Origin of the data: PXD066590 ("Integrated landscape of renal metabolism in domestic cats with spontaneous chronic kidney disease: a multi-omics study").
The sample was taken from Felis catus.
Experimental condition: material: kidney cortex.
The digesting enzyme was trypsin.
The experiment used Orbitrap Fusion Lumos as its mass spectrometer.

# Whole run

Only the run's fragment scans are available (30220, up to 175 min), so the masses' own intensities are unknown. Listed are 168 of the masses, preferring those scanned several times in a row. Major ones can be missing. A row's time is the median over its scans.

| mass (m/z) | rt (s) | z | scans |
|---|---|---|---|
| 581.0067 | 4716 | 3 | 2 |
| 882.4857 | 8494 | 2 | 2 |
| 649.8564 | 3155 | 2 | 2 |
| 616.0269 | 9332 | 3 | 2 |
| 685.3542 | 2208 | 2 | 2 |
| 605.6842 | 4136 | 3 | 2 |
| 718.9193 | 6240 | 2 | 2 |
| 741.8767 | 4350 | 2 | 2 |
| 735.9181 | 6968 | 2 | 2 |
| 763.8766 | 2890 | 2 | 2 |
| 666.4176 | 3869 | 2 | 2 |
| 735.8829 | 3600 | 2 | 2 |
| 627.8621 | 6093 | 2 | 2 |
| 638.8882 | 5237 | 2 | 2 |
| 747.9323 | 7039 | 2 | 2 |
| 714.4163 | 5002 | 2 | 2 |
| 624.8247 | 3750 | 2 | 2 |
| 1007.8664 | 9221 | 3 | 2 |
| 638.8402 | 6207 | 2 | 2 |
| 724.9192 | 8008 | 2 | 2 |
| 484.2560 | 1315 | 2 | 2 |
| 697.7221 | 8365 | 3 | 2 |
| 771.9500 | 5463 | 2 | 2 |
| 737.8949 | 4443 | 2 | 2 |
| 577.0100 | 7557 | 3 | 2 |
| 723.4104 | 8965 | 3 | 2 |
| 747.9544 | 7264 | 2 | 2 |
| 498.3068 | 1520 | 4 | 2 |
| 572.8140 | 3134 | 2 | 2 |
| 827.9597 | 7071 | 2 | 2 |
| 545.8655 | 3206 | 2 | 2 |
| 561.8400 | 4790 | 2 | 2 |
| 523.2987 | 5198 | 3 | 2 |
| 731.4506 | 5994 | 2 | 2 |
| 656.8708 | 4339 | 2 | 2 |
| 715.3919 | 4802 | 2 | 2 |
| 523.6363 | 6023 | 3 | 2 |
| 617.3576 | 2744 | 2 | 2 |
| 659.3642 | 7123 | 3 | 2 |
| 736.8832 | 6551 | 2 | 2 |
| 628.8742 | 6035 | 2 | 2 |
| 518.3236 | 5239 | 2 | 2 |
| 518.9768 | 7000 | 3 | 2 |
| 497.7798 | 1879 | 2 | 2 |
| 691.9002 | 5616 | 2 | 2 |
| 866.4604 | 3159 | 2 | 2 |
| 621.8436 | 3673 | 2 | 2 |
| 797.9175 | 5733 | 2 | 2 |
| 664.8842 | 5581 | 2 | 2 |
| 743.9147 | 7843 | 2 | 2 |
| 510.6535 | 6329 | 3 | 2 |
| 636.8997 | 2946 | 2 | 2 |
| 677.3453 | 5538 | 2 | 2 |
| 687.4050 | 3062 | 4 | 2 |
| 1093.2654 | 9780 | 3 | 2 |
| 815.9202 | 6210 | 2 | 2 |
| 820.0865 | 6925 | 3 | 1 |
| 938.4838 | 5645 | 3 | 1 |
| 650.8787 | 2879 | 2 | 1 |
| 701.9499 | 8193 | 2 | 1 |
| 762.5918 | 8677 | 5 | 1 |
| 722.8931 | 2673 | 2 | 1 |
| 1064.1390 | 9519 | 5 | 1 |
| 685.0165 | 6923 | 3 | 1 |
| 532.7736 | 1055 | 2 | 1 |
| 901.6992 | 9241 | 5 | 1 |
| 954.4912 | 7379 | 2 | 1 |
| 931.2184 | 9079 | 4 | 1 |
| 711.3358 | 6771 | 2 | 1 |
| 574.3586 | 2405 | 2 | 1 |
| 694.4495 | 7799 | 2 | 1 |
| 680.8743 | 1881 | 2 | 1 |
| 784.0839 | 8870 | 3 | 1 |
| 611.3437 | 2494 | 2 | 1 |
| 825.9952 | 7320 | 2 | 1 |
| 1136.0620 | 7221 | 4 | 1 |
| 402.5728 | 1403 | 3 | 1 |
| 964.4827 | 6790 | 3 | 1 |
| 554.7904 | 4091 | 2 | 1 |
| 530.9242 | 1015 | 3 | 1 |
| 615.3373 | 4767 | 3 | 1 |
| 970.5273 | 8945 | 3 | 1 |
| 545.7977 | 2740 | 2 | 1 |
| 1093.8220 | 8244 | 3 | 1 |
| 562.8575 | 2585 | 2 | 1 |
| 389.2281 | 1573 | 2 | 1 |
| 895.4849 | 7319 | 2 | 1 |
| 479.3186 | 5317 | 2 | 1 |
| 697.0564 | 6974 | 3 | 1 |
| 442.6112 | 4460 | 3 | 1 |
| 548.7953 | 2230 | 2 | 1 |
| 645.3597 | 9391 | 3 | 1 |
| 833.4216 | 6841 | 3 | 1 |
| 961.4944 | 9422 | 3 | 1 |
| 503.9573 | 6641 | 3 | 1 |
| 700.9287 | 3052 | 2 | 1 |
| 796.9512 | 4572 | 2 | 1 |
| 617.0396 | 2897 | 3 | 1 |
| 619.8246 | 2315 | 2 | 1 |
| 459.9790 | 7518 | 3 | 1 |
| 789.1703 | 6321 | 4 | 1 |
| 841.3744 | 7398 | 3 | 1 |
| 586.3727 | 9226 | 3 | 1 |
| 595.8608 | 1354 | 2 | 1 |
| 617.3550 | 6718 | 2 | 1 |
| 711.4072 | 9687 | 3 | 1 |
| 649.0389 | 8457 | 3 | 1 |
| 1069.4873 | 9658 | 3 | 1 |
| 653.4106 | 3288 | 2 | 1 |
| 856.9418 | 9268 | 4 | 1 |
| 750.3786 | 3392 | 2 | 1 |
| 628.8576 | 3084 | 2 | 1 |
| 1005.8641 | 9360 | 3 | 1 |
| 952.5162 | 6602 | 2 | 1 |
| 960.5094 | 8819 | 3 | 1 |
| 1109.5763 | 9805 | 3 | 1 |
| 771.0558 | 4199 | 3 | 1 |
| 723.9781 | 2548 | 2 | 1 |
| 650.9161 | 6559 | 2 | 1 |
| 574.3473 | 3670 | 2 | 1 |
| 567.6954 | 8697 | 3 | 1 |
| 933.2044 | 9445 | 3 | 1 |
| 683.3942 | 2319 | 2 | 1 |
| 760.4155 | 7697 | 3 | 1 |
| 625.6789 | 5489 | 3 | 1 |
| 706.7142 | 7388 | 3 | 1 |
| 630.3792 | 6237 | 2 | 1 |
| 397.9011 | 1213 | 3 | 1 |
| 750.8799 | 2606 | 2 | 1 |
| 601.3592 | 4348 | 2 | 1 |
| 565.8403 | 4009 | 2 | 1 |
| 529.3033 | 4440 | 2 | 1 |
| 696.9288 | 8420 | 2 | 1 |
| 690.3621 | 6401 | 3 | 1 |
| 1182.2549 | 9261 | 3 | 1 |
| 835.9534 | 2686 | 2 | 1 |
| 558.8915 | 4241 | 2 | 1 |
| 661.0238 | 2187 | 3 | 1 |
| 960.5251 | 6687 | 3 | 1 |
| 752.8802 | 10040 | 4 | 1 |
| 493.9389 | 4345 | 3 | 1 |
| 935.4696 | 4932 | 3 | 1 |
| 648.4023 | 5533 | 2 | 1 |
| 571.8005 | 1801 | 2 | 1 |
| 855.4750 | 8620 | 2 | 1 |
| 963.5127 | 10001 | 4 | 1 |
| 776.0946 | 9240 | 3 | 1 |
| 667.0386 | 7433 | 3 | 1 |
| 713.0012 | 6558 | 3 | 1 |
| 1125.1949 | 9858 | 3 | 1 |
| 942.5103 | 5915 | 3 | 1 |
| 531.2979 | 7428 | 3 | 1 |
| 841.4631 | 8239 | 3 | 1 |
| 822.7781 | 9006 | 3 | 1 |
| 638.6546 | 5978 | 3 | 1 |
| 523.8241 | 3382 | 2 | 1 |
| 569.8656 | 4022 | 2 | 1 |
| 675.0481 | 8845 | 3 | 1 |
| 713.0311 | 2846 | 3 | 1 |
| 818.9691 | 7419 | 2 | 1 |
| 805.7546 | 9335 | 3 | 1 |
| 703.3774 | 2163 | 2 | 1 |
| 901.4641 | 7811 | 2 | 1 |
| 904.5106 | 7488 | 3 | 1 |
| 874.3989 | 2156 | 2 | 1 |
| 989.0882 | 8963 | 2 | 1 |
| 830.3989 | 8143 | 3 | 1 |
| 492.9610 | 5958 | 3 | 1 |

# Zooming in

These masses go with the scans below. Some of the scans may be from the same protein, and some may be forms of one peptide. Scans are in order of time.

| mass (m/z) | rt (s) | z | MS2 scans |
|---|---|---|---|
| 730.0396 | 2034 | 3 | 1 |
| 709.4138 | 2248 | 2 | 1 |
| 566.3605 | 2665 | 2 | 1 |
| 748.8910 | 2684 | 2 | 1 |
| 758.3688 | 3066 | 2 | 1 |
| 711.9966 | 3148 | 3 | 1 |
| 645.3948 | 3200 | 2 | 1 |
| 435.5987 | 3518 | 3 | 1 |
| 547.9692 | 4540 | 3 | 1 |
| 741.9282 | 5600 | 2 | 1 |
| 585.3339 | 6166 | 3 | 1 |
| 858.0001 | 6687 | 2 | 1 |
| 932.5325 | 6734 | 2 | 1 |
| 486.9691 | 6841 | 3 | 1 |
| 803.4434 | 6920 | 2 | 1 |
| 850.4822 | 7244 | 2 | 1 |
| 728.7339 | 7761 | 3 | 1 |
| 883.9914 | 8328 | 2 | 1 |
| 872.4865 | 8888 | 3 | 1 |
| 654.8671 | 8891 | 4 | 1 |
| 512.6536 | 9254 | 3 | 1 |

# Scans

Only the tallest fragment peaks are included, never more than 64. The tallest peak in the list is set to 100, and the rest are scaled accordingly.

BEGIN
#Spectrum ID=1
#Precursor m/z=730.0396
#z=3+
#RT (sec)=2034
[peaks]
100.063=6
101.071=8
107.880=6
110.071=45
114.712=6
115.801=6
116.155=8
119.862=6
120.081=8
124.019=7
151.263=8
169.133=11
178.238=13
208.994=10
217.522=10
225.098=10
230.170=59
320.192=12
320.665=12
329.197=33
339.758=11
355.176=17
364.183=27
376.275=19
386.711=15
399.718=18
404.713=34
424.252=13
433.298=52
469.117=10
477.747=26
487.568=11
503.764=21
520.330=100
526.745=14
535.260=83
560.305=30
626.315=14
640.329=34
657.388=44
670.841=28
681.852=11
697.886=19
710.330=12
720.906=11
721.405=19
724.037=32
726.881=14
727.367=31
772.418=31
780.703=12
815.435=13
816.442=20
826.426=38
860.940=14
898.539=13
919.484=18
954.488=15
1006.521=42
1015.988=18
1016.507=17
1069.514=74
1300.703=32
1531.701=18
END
Candidate: (tmt)-GHTDSVQDISFDHSGK(tmt)
Confidence: 99%
Source protein: Platelet-activating factor acetylhydrolase IB subunit beta (PAFAH1B1, B0LSW3)
Annotated peaks:
mz,ion
101.071,imm Q
110.071,imm H
120.081,imm F
225.098,internal HS
230.170,whole tag
320.192,y4-H2O^2+
320.665,b4^2+
329.197,y4^2+
355.176,b5-H2O^2+
364.183,b5^2+
376.275,y1
386.711,y5^2+
404.713,b6-H2O^2+
424.252,b2
433.298,y2
477.747,b7^2+
503.764,y7^2+
520.330,y3
526.745,b8-NH3^2+
535.260,b8^2+
560.305,y8^2+
626.315,b10-H2O^2+
640.329,b4
657.388,y4
681.852,y10^2+
724.037,p-H2O^3+
727.367,b5
772.418,y5
826.426,b6
919.484,y6
954.488,b7
1006.521,y7
1069.514,b8

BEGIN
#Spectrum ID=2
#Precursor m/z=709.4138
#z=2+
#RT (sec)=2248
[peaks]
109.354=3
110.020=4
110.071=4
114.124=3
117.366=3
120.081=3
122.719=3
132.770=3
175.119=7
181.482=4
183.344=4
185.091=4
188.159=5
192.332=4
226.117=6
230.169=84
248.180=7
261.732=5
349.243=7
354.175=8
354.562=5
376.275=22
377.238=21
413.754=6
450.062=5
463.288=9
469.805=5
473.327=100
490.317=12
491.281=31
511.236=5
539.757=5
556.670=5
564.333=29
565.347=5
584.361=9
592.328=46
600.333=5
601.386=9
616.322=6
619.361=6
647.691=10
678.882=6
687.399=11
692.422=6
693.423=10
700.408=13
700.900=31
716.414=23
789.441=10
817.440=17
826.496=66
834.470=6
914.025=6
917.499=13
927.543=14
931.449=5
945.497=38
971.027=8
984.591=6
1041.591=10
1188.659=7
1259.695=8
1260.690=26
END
Candidate: (tmt)-FNTPQQPK(tmt)
Confidence: 99%
Source protein: Obg-like ATPase 1 (OLA1, A0ABI7ZCH6)
Annotated peaks:
mz,ion
120.081,imm F
226.117,internal PQ
230.169,whole tag
349.243,a1
354.175,internal PQQ
376.275,y1
377.238,b1
413.754,y5^2+
463.288,a2
473.327,y2
491.281,b2
564.333,a3
584.361,y3-NH3
592.328,b3
601.386,y3
700.408,p-H2O^2+
700.900,p-NH3^2+
789.441,a5
817.440,b5
826.496,y5
917.499,a6
927.543,y6
945.497,b6
1041.591,y7

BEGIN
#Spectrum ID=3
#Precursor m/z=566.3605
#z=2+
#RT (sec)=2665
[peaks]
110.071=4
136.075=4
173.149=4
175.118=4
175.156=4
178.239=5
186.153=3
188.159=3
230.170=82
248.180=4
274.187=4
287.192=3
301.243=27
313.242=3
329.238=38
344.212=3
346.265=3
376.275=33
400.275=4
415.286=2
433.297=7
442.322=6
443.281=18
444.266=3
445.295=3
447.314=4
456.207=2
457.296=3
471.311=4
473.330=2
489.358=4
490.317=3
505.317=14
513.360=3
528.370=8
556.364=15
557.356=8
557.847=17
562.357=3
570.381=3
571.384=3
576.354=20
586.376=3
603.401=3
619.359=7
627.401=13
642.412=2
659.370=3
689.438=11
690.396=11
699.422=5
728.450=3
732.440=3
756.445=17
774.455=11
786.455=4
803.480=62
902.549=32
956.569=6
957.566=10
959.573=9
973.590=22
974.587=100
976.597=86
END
Candidate: (tmt)-VLDAAGK(tmt)
Confidence: 35%
Other candidates: (tmt)-VLEAGGK(tmt) (20%)
Different peptides fit this precursor.
Annotated peaks for the first candidate:
mz,ion
230.170,whole tag
301.243,a1
329.238,b1
376.275,y1
415.286,y2-H2O
433.297,y2
442.322,b2
557.356,y4-H2O
557.847,p-NH3^2+
690.396,y5
699.422,b5
728.450,a6
756.445,b6
786.455,y6-NH3
803.480,y6

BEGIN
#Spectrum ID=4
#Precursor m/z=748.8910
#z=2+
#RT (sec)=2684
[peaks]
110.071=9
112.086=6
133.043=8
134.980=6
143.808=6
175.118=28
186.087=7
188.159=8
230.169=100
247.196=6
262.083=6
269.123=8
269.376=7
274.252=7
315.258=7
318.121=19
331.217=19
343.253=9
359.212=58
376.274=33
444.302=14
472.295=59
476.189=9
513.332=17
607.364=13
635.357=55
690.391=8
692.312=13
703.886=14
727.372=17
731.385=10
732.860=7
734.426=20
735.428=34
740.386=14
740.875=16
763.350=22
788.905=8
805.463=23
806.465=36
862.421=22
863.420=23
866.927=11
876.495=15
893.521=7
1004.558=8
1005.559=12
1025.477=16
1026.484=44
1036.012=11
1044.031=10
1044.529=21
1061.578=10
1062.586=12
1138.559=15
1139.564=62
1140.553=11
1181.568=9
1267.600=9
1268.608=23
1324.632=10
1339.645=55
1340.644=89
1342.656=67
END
Candidate: (tmt)-ELYVAAQGTC(cam)R
Confidence: 99%
Source protein: Agrin (AGRN, A0ABI7YBZ4)
Annotated peaks:
mz,ion
112.086,imm R-NH3
133.043,imm C(cam)
175.118,y1
230.169,whole tag
318.121,y2-NH3
331.217,a1
359.212,b1
444.302,a2
472.295,b2
476.189,y4-NH3
607.364,a3
635.357,b3
692.312,y6
734.426,b4
763.350,y7
805.463,b5
862.421,y8
863.420,y8 iso1
876.495,b6
1004.558,b7
1025.477,y9
1061.578,b8
1062.586,b8 iso1
1138.559,y10

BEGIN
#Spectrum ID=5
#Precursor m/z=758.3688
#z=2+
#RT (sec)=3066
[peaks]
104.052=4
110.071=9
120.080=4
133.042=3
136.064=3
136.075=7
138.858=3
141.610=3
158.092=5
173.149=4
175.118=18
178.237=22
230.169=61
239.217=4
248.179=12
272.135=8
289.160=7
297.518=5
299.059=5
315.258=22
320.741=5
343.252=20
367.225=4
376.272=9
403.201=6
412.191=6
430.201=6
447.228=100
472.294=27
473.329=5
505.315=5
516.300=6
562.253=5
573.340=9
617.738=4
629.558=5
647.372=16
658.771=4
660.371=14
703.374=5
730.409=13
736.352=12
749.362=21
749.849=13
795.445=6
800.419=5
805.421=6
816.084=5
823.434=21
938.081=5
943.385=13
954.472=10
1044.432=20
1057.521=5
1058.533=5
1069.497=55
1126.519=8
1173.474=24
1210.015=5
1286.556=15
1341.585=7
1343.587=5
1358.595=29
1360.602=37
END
Candidate: (tmt)-IETSYMDGTNR
Confidence: 99%
Source protein: Nidogen 1 (NID1, A0ABI7YTU5)
Annotated peaks:
mz,ion
104.052,imm M
136.075,imm Y
158.092,y1-NH3
175.118,y1
230.169,whole tag
272.135,y2-NH3
289.160,y2
315.258,a1
343.252,b1
430.201,y4-NH3
447.228,y4
472.294,b2
562.253,y5
573.340,b3
660.371,b4
749.362,p-H2O^2+
749.849,p-NH3^2+
805.421,b5-H2O
823.434,b5
943.385,y8
954.472,b6
1044.432,y9
1069.497,b7
1126.519,b8
1173.474,y10

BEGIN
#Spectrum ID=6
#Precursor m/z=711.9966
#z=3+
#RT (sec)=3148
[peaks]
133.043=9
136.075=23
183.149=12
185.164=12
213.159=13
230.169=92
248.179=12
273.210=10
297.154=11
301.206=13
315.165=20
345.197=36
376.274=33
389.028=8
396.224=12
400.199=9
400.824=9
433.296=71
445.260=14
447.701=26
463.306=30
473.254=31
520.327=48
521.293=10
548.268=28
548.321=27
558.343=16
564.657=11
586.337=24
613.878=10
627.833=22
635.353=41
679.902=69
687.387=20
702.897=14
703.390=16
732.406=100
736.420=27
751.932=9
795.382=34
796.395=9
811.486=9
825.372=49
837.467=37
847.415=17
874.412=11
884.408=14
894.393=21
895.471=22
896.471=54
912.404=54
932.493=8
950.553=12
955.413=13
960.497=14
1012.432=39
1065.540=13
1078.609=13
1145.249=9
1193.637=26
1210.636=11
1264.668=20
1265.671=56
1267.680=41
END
Candidate: (tmt)-ASC(cam)YNSPLGC(cam)C(cam)SDGK(tmt)
Confidence: 99%
Source protein: Agrin (AGRN, A0ABI7YBZ4)
Annotated peaks:
mz,ion
133.043,imm C(cam)
136.075,imm Y
230.169,whole tag
273.210,a1
301.206,b1
376.274,y1
433.296,y2
548.268,b3
548.321,y3
635.353,y4
795.382,y5
825.372,b5
884.408,a6
894.393,b6-H2O
912.404,b6
955.413,y6
1012.432,y7

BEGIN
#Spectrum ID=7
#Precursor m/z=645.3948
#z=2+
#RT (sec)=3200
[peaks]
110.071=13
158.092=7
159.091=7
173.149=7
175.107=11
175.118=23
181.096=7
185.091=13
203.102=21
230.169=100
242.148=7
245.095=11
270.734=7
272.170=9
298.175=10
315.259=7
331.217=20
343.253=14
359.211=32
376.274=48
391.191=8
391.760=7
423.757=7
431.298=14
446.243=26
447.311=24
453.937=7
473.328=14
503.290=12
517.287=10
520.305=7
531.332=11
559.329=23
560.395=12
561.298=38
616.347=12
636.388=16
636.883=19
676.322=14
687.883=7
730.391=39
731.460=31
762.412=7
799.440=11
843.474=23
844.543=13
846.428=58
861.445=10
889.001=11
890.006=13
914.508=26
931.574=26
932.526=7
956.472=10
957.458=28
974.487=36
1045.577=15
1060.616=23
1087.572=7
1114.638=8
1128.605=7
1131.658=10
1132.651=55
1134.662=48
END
Candidate: (tmt)-ESIGNLAK(tmt)
Confidence: 99%
Source protein: Nidogen 1 (NID1, A0ABI7YTU5)
Annotated peaks:
mz,ion
230.169,whole tag
331.217,a1
359.211,b1
376.274,y1
446.243,b2
447.311,y2
531.332,a3
559.329,b3
560.395,y3
616.347,b4
636.388,p-H2O^2+
636.883,p-NH3^2+
730.391,b5
731.460,y5
843.474,b6
844.543,y6
914.508,b7
931.574,y7

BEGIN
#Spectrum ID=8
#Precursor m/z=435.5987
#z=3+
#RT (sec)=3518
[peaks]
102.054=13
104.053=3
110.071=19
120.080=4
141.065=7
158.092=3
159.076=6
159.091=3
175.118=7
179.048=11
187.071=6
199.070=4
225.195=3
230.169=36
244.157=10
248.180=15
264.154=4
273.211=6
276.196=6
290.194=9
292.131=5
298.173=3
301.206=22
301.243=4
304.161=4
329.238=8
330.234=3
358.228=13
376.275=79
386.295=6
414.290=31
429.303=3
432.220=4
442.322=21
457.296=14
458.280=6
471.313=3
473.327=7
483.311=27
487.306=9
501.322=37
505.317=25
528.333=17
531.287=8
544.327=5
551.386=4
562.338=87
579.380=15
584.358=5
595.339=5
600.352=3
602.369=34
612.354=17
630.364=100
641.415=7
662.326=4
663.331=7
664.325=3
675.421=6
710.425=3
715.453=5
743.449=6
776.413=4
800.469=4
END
Candidate: (tmt)-AISELGEK(tmt)
Confidence: 99%
Source protein: Dihydrolipoyllysine-residue succinyltransferase component of 2-oxoglutarate dehydrogenase complex, mitochondrial (DLST, A0ABI8ACZ6)
Annotated peaks:
mz,ion
102.054,imm E
159.076,internal GE-CO
187.071,internal GE
230.169,whole tag
244.157,y2-H2O^2+
273.211,a1
301.206,b1
376.275,y1
386.295,a2
414.290,b2
473.327,a3
483.311,b3-H2O
487.306,y2-H2O
501.322,b3
505.317,y2
544.327,y3-H2O
562.338,y3
602.369,a4
612.354,b4-H2O
630.364,b4
675.421,y4
715.453,a5
743.449,b5
800.469,b6

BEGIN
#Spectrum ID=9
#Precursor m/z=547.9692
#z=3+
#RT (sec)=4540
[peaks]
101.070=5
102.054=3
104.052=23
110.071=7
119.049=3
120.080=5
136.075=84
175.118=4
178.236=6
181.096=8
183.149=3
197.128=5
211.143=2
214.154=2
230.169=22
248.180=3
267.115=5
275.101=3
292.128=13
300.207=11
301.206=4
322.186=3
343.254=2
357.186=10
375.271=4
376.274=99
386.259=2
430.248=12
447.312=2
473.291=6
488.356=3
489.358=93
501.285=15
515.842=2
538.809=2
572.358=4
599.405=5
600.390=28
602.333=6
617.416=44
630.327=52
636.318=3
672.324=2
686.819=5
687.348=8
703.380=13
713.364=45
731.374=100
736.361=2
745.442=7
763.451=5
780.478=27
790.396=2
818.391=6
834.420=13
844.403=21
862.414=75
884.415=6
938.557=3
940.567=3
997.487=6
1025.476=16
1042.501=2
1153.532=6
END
Candidate: (tmt)-AEAETMYQIK(tmt)
Confidence: 99%
Source protein: Keratin, type II cytoskeletal 8 (KRT8, A0ABI8AMH6) (or a close relative)
Annotated peaks:
mz,ion
101.070,imm Q
102.054,imm E
104.052,imm M
136.075,imm Y
230.169,whole tag
292.128,internal YQ
301.206,b1
376.274,y1
430.248,b2
473.291,a3
489.358,y2
501.285,b3
599.405,y3-H2O
600.390,y3-NH3
602.333,a4
617.416,y3
630.327,b4
703.380,a5
713.364,b5-H2O
731.374,b5
763.451,y4-NH3
780.478,y4
834.420,a6
844.403,b6-H2O
862.414,b6
997.487,a7
1025.476,b7
1153.532,b8

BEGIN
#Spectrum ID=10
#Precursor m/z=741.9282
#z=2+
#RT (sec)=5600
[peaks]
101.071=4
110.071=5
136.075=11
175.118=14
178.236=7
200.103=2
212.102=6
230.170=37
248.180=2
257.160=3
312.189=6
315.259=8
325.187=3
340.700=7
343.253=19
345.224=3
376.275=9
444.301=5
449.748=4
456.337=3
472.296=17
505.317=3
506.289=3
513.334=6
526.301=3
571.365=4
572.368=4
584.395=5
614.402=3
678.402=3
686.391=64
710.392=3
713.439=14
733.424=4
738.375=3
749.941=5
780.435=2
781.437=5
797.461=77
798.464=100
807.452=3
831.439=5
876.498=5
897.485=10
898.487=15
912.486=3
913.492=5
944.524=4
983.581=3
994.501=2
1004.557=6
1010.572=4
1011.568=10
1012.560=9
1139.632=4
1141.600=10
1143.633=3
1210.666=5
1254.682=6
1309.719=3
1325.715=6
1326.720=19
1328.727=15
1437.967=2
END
Candidate: (tmt)-LEVDPNIQAVR
Confidence: 99%
Source protein: Keratin, type II cytoskeletal 8 (KRT8, A0ABI8AMH6) (or a close relative)
Annotated peaks:
mz,ion
101.071,imm Q
175.118,y1
230.170,whole tag
257.160,y2-NH3
315.259,a1
325.187,internal PNI
343.253,b1
345.224,y3
444.301,a2
472.296,b2
571.365,b3
686.391,b4
780.435,y7-NH3
797.461,y7
897.485,b6
912.486,y8
1010.572,b7

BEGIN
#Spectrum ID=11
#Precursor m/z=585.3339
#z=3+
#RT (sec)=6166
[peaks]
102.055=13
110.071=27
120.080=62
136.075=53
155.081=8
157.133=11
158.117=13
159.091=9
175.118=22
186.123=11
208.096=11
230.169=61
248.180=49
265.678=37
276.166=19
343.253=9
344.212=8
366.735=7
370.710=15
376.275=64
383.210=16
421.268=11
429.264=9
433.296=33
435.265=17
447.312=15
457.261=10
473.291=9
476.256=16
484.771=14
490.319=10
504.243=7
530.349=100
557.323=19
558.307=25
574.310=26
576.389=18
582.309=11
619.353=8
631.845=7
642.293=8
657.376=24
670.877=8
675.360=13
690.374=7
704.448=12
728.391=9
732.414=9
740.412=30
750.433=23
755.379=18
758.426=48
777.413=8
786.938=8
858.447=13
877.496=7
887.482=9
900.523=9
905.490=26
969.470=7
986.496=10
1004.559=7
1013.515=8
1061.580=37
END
Candidate: (tmt)-QAEVTFVGYPGK(tmt)
Confidence: 99%
Source protein: Nidogen 1 (NID1, A0ABI7YTU5)
Annotated peaks:
mz,ion
102.055,imm E
120.080,imm F
136.075,imm Y
155.081,internal PG
230.169,whole tag
265.678,y3^2+
376.275,y1
429.264,b2
433.296,y2
530.349,y3
558.307,b3
657.376,b4
690.374,y11-NH3^2+
740.412,b5-H2O
750.433,y5
758.426,b5
877.496,p^2+
887.482,b6-H2O
905.490,b6
1004.559,b7
1061.580,b8

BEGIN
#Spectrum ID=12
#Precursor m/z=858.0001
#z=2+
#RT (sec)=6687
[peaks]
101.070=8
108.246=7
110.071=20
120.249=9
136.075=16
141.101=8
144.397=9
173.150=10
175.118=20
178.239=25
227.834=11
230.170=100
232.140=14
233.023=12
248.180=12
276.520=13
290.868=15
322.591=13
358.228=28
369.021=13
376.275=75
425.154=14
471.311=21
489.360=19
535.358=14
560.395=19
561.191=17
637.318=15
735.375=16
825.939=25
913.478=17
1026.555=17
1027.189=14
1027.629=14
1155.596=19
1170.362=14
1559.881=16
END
Candidate: (tmt)-QLGC(cam)GPALEALK(tmt)
Confidence: 99%
Source protein: SRCR domain-containing protein (CD163, A0ABI7XY34)
Annotated peaks:
mz,ion
101.070,imm Q
230.170,whole tag
358.228,b1
376.275,y1
471.311,b2
489.360,y2
560.395,y3
913.478,b7
1026.555,b8
1027.629,y8
1155.596,b9

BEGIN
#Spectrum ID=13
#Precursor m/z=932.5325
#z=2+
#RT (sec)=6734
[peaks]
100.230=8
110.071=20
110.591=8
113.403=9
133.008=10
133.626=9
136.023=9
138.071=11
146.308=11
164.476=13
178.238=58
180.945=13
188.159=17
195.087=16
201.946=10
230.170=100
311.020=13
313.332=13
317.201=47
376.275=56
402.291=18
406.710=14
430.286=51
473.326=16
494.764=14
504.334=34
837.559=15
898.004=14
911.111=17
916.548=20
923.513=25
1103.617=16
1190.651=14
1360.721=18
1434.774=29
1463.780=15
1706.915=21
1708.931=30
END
Candidate: (tmt)-SLPFSENVSAVQK(tmt)
Confidence: 99%
Source protein: protein kinase C (PKN2, A0ABI7YXM7)
Annotated peaks:
mz,ion
230.170,whole tag
317.201,b1
376.275,y1
402.291,a2
430.286,b2
504.334,y2
923.513,p-H2O^2+
1103.617,y8
1190.651,y9
1360.721,b11
1434.774,y11

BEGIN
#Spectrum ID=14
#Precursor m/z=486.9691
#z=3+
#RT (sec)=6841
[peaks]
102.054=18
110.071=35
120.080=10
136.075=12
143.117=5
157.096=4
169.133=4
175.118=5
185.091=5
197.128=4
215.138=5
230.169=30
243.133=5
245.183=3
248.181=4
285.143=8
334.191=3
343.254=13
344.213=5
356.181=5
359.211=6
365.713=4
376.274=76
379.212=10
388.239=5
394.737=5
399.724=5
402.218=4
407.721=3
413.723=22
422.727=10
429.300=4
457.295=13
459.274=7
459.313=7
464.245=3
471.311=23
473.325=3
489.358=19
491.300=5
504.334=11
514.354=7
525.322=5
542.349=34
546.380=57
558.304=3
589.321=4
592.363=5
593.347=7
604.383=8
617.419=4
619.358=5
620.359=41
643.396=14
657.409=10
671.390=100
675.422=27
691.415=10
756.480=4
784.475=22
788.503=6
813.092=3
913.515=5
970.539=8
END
Candidate: (tmt)-LQAEIEGLK(tmt)
Confidence: 99%
Source protein: Keratin, type II cytoskeletal 8 (KRT8, A0ABI8AMH6) (or a close relative)
Annotated peaks:
mz,ion
102.054,imm E
215.138,internal EI-CO
230.169,whole tag
243.133,internal EI
245.183,y2^2+
343.254,b1
376.274,y1
459.274,y6^2+
471.311,b2
489.358,y2
514.354,a3
525.322,b3-NH3
542.349,b3
546.380,y3
643.396,a4
657.409,y4-H2O
671.390,b4
675.422,y4
756.480,a5
784.475,b5
788.503,y5
913.515,b6
970.539,b7

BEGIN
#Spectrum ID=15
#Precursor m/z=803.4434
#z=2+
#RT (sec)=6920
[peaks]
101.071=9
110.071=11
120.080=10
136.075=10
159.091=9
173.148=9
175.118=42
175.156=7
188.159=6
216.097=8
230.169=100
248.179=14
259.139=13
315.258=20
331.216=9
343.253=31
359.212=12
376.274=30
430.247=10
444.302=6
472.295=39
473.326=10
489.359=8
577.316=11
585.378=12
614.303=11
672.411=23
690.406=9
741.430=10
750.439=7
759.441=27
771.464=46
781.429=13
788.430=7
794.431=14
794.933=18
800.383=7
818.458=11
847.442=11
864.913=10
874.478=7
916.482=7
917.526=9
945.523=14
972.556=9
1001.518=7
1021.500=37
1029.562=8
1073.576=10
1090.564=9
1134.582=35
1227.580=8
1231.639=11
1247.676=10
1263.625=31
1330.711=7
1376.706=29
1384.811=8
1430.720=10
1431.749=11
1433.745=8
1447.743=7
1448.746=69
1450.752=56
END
Candidate: (tmt)-LELSSWQGTVTR
Confidence: 99%
Source protein: Agrin (AGRN, A0ABI7YBZ4)
Annotated peaks:
mz,ion
101.071,imm Q
159.091,imm W
175.118,y1
230.169,whole tag
259.139,y2-NH3
315.258,a1
343.253,b1
444.302,a2
472.295,b2
585.378,b3
672.411,b4
741.430,b5-H2O
759.441,b5
794.431,p-H2O^2+
794.933,p-NH3^2+
847.442,y7
917.526,a6
945.523,b6
1021.500,y9
1073.576,b7
1134.582,y10
1231.639,b9
1263.625,y11
1330.711,b10
1431.749,b11

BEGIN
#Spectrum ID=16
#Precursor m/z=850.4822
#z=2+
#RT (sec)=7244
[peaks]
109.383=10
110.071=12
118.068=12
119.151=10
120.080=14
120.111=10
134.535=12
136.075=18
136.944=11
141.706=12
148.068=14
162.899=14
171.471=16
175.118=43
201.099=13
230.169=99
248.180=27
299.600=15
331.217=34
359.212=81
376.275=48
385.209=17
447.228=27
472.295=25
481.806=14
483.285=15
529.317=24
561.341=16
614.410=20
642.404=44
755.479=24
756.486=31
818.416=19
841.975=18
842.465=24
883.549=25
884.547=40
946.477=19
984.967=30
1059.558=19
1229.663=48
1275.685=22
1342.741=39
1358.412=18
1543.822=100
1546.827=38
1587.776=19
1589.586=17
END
Candidate: (tmt)-ELGLLQLQEGASGR
Confidence: 99%
Source protein: Tetratricopeptide repeat protein 39B (TTC39B, A0ABI7XN00)
Annotated peaks:
mz,ion
175.118,y1
230.169,whole tag
331.217,a1
359.212,b1
447.228,y5
472.295,b2
529.317,b3
642.404,b4
755.479,b5
841.975,p-NH3^2+
883.549,b6

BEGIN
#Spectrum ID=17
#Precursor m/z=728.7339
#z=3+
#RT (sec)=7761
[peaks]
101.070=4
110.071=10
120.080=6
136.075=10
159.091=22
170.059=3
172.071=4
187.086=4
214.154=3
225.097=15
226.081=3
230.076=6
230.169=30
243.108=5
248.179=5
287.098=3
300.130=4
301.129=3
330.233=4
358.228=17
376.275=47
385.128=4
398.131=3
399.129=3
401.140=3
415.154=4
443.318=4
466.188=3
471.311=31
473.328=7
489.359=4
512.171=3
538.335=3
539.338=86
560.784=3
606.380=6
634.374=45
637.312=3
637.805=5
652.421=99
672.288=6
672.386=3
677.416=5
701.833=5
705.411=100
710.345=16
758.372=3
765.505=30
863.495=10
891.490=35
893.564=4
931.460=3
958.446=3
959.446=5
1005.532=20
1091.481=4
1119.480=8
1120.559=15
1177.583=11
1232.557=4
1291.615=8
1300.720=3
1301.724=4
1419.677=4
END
Candidate: (tmt)-QLYAWNDGNQIIYK(tmt)
Confidence: 99%
Source protein: Olfactomedin-like domain-containing protein (OLFML1, A0ABI7ZG61)
Annotated peaks:
mz,ion
101.070,imm Q
136.075,imm Y
159.091,imm W
172.071,internal GN
230.076,internal ND
230.169,whole tag
243.108,internal NQ
287.098,internal NDG
300.130,internal GNQ
301.129,internal WN
330.233,a1
358.228,b1
376.275,y1
401.140,internal NDGN
415.154,internal DGNQ
443.318,a2
471.311,b2
539.338,y2
606.380,a3
634.374,b3
652.421,y3
677.416,a4
705.411,b4
765.505,y4
863.495,a5
891.490,b5
893.564,y5
1005.532,b6
1120.559,b7
1177.583,b8
1291.615,b9
1419.677,b10

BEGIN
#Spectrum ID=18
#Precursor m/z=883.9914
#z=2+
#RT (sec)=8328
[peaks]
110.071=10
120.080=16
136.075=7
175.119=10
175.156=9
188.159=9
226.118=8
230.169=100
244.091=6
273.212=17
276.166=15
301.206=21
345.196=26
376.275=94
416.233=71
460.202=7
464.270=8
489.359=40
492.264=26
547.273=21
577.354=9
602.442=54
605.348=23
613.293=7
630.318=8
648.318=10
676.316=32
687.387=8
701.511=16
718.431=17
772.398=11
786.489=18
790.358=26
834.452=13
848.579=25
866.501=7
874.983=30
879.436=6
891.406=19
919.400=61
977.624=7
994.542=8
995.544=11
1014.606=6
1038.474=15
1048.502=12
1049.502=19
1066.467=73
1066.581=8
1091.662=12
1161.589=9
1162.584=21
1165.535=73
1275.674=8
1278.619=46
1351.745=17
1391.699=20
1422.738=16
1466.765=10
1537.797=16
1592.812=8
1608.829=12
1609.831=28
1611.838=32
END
Candidate: (tmt)-ADMENEFVLIK(tmt)
Confidence: 99%
Source protein: Keratin, type II cytoskeletal 8 (KRT8, A0ABI8AMH6) (or a close relative)
Annotated peaks:
mz,ion
120.080,imm F
230.169,whole tag
244.091,internal EN
273.212,a1
301.206,b1
376.275,y1
416.233,b2
489.359,y2
547.273,b3
602.442,y3
648.318,a4
676.316,b4
701.511,y4
790.358,b5
848.579,y5
874.983,p-H2O^2+
891.406,a6
919.400,b6
977.624,y6
1038.474,a7
1066.467,b7
1091.662,y7
1165.535,b8
1278.619,b9
1351.745,y9
1391.699,b10
1466.765,y10

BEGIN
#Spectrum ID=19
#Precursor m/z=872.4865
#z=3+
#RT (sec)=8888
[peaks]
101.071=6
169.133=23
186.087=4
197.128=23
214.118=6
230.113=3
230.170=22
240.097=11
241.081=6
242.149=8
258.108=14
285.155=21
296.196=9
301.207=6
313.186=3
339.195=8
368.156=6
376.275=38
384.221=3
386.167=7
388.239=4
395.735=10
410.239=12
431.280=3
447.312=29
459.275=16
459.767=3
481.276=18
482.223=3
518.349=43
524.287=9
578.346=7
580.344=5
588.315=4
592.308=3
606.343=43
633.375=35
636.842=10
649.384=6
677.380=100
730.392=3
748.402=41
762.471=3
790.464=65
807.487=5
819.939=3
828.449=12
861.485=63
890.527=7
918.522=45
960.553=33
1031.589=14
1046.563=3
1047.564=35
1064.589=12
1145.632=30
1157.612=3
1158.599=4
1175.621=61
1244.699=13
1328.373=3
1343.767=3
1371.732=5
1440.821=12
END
Candidate: (tmt)-ASAFALQEQPVVNAVIDDAAK(tmt)
Confidence: 99%
Source protein: Dihydrolipoyllysine-residue succinyltransferase component of 2-oxoglutarate dehydrogenase complex, mitochondrial (DLST, A0ABI8ACZ6)
Annotated peaks:
mz,ion
101.071,imm Q
169.133,internal PV-CO
186.087,internal NA
197.128,internal PV
214.118,internal VN
230.113,internal QE-CO
230.170,whole tag
240.097,internal QE-H2O
242.149,internal LQ
258.108,internal QE
285.155,internal VNA
296.196,internal PVV
301.207,b1
313.186,internal ALQ
368.156,internal QEQ-H2O
376.275,y1
384.221,internal VVNA
386.167,internal QEQ
388.239,b2
410.239,internal PVVN
431.280,a3
447.312,y2
459.275,b3
481.276,internal PVVNA
518.349,y3
578.346,a4
580.344,internal PVVNAV
606.343,b4
633.375,y4
649.384,a5
677.380,b5
730.392,y5-H2O
748.402,y5
762.471,a6
790.464,b6
861.485,y6
890.527,a7
918.522,b7
960.553,y7
1031.589,y8
1047.564,b8
1145.632,y9
1157.612,b9-H2O
1158.599,b9-NH3
1175.621,b9
1244.699,y10
1343.767,y11
1371.732,b11
1440.821,y12

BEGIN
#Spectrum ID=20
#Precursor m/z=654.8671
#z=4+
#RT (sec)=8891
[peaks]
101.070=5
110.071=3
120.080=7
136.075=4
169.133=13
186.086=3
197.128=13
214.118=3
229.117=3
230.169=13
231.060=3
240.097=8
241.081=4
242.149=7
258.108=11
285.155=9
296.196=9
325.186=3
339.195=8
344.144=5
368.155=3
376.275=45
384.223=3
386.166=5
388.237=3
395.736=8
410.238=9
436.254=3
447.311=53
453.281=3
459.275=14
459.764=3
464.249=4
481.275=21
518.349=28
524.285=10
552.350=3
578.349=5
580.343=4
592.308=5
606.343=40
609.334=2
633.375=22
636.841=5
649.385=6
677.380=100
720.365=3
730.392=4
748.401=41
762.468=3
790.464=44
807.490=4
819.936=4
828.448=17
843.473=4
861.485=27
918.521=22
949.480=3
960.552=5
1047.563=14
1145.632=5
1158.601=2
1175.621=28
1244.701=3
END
Candidate: (tmt)-ASAFALQEQPVVNAVIDDAAK(tmt) picked at isotope +1
Confidence: 99%
Source protein: Dihydrolipoyllysine-residue succinyltransferase component of 2-oxoglutarate dehydrogenase complex, mitochondrial (DLST, A0ABI8ACZ6)
Annotated peaks:
mz,ion
101.070,imm Q
120.080,imm F
169.133,internal PV-CO
186.086,internal NA
197.128,internal PV
214.118,internal VN
229.117,internal ID
230.169,whole tag
231.060,internal DD
240.097,internal QE-H2O
242.149,internal LQ
258.108,internal QE
285.155,internal VNA
296.196,internal PVV
325.186,internal QPV
344.144,internal IDD
368.155,internal QEQ-H2O
376.275,y1
384.223,internal VVNA
386.166,internal QEQ
388.237,b2
410.238,internal PVVN
447.311,y2
459.275,b3
481.275,internal PVVNA
518.349,y3
578.349,a4
580.343,internal PVVNAV
606.343,b4
633.375,y4
649.385,a5
677.380,b5
730.392,y5-H2O
748.401,y5
762.468,a6
790.464,b6
843.473,y6-H2O
861.485,y6
918.521,b7
960.552,y7
1047.563,b8
1145.632,y9
1158.601,b9-NH3
1175.621,b9
1244.701,y10

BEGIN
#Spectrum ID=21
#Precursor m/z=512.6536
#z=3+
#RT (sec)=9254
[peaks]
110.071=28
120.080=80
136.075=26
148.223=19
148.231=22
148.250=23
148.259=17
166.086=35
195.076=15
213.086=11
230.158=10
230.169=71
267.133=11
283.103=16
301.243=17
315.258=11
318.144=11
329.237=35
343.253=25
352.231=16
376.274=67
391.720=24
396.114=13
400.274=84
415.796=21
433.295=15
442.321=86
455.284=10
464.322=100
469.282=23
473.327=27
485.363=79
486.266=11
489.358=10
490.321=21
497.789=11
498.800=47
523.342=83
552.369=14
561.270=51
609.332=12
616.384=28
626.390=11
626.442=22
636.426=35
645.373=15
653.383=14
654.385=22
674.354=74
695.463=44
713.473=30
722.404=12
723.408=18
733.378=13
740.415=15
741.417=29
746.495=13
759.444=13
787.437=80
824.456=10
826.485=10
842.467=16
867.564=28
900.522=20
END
Candidate: (tmt)-DTDLLILFK(tmt)
Confidence: 99%
Source protein: Small RNA binding exonuclease protection factor La (SSB, A0ABI7ZJN1)
Annotated peaks:
mz,ion
120.080,imm F
230.169,whole tag
376.274,y1
455.284,internal DLLI
523.342,y2
561.270,b3
636.426,y3
674.354,b4
759.444,a5
787.437,b5
900.522,b6

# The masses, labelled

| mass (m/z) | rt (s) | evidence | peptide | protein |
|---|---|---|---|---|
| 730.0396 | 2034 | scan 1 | (tmt)-GHTDSVQDISFDHSGK(tmt) | PAFAH1B1 |
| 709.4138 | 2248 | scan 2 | (tmt)-FNTPQQPK(tmt) | OLA1 |
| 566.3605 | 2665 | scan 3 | (tmt)-VLDAAGK(tmt) (only a guess) | - |
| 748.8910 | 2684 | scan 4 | (tmt)-ELYVAAQGTC(cam)R | AGRN |
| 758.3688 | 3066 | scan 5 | (tmt)-IETSYMDGTNR | NID1 |
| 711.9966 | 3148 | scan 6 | (tmt)-ASC(cam)YNSPLGC(cam)C(cam)SDGK(tmt) | AGRN |
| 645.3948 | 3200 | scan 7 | (tmt)-ESIGNLAK(tmt) | NID1 |
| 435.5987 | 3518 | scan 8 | (tmt)-AISELGEK(tmt) | DLST |
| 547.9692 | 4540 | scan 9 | (tmt)-AEAETMYQIK(tmt) | KRT8 (or a close relative) |
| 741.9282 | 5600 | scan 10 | (tmt)-LEVDPNIQAVR | KRT8 (or a close relative) |
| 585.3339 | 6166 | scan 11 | (tmt)-QAEVTFVGYPGK(tmt) | NID1 |
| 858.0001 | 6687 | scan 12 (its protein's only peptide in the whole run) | (tmt)-QLGC(cam)GPALEALK(tmt) | CD163 (rests on one peptide) |
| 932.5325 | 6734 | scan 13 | (tmt)-SLPFSENVSAVQK(tmt) | PKN2 |
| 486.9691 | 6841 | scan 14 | (tmt)-LQAEIEGLK(tmt) | KRT8 (or a close relative) |
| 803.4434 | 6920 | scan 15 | (tmt)-LELSSWQGTVTR | AGRN |
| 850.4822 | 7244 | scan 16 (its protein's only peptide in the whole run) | (tmt)-ELGLLQLQEGASGR | TTC39B (rests on one peptide) |
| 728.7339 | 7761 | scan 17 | (tmt)-QLYAWNDGNQIIYK(tmt) | OLFML1 |
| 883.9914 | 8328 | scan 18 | (tmt)-ADMENEFVLIK(tmt) | KRT8 (or a close relative) |
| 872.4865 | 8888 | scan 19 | (tmt)-ASAFALQEQPVVNAVIDDAAK(tmt) | DLST |
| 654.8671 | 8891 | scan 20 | (tmt)-ASAFALQEQPVVNAVIDDAAK(tmt) picked at isotope +1 | DLST |
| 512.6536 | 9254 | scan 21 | (tmt)-DTDLLILFK(tmt) | SSB |

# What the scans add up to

- Scans 4, 6 and 15: 3 peptides of Agrin (AGRN, A0ABI7YBZ4). These scans cover residues 636-646, 997-1011 and 1425-1436 of its 1919 residues.
- Scans 5, 7 and 11: 3 peptides of Nidogen 1 (NID1, A0ABI7YTU5). These scans cover residues 244-251, 519-530 and 1087-1097 of its 1267 residues.
- Scans 8, 19 and 20: 2 peptides of Dihydrolipoyllysine-residue succinyltransferase component of 2-oxoglutarate dehydrogenase complex, mitochondrial (DLST, A0ABI8ACZ6). These scans cover residues 293-313 and 352-359 of its 459 residues.
- Scans 9, 10, 14 and 18: 4 peptides of Keratin, type II cytoskeletal 8 (KRT8, A0ABI8AMH6). These scans cover residues 123-133, 232-242, 321-330 and 362-370 of its 528 residues.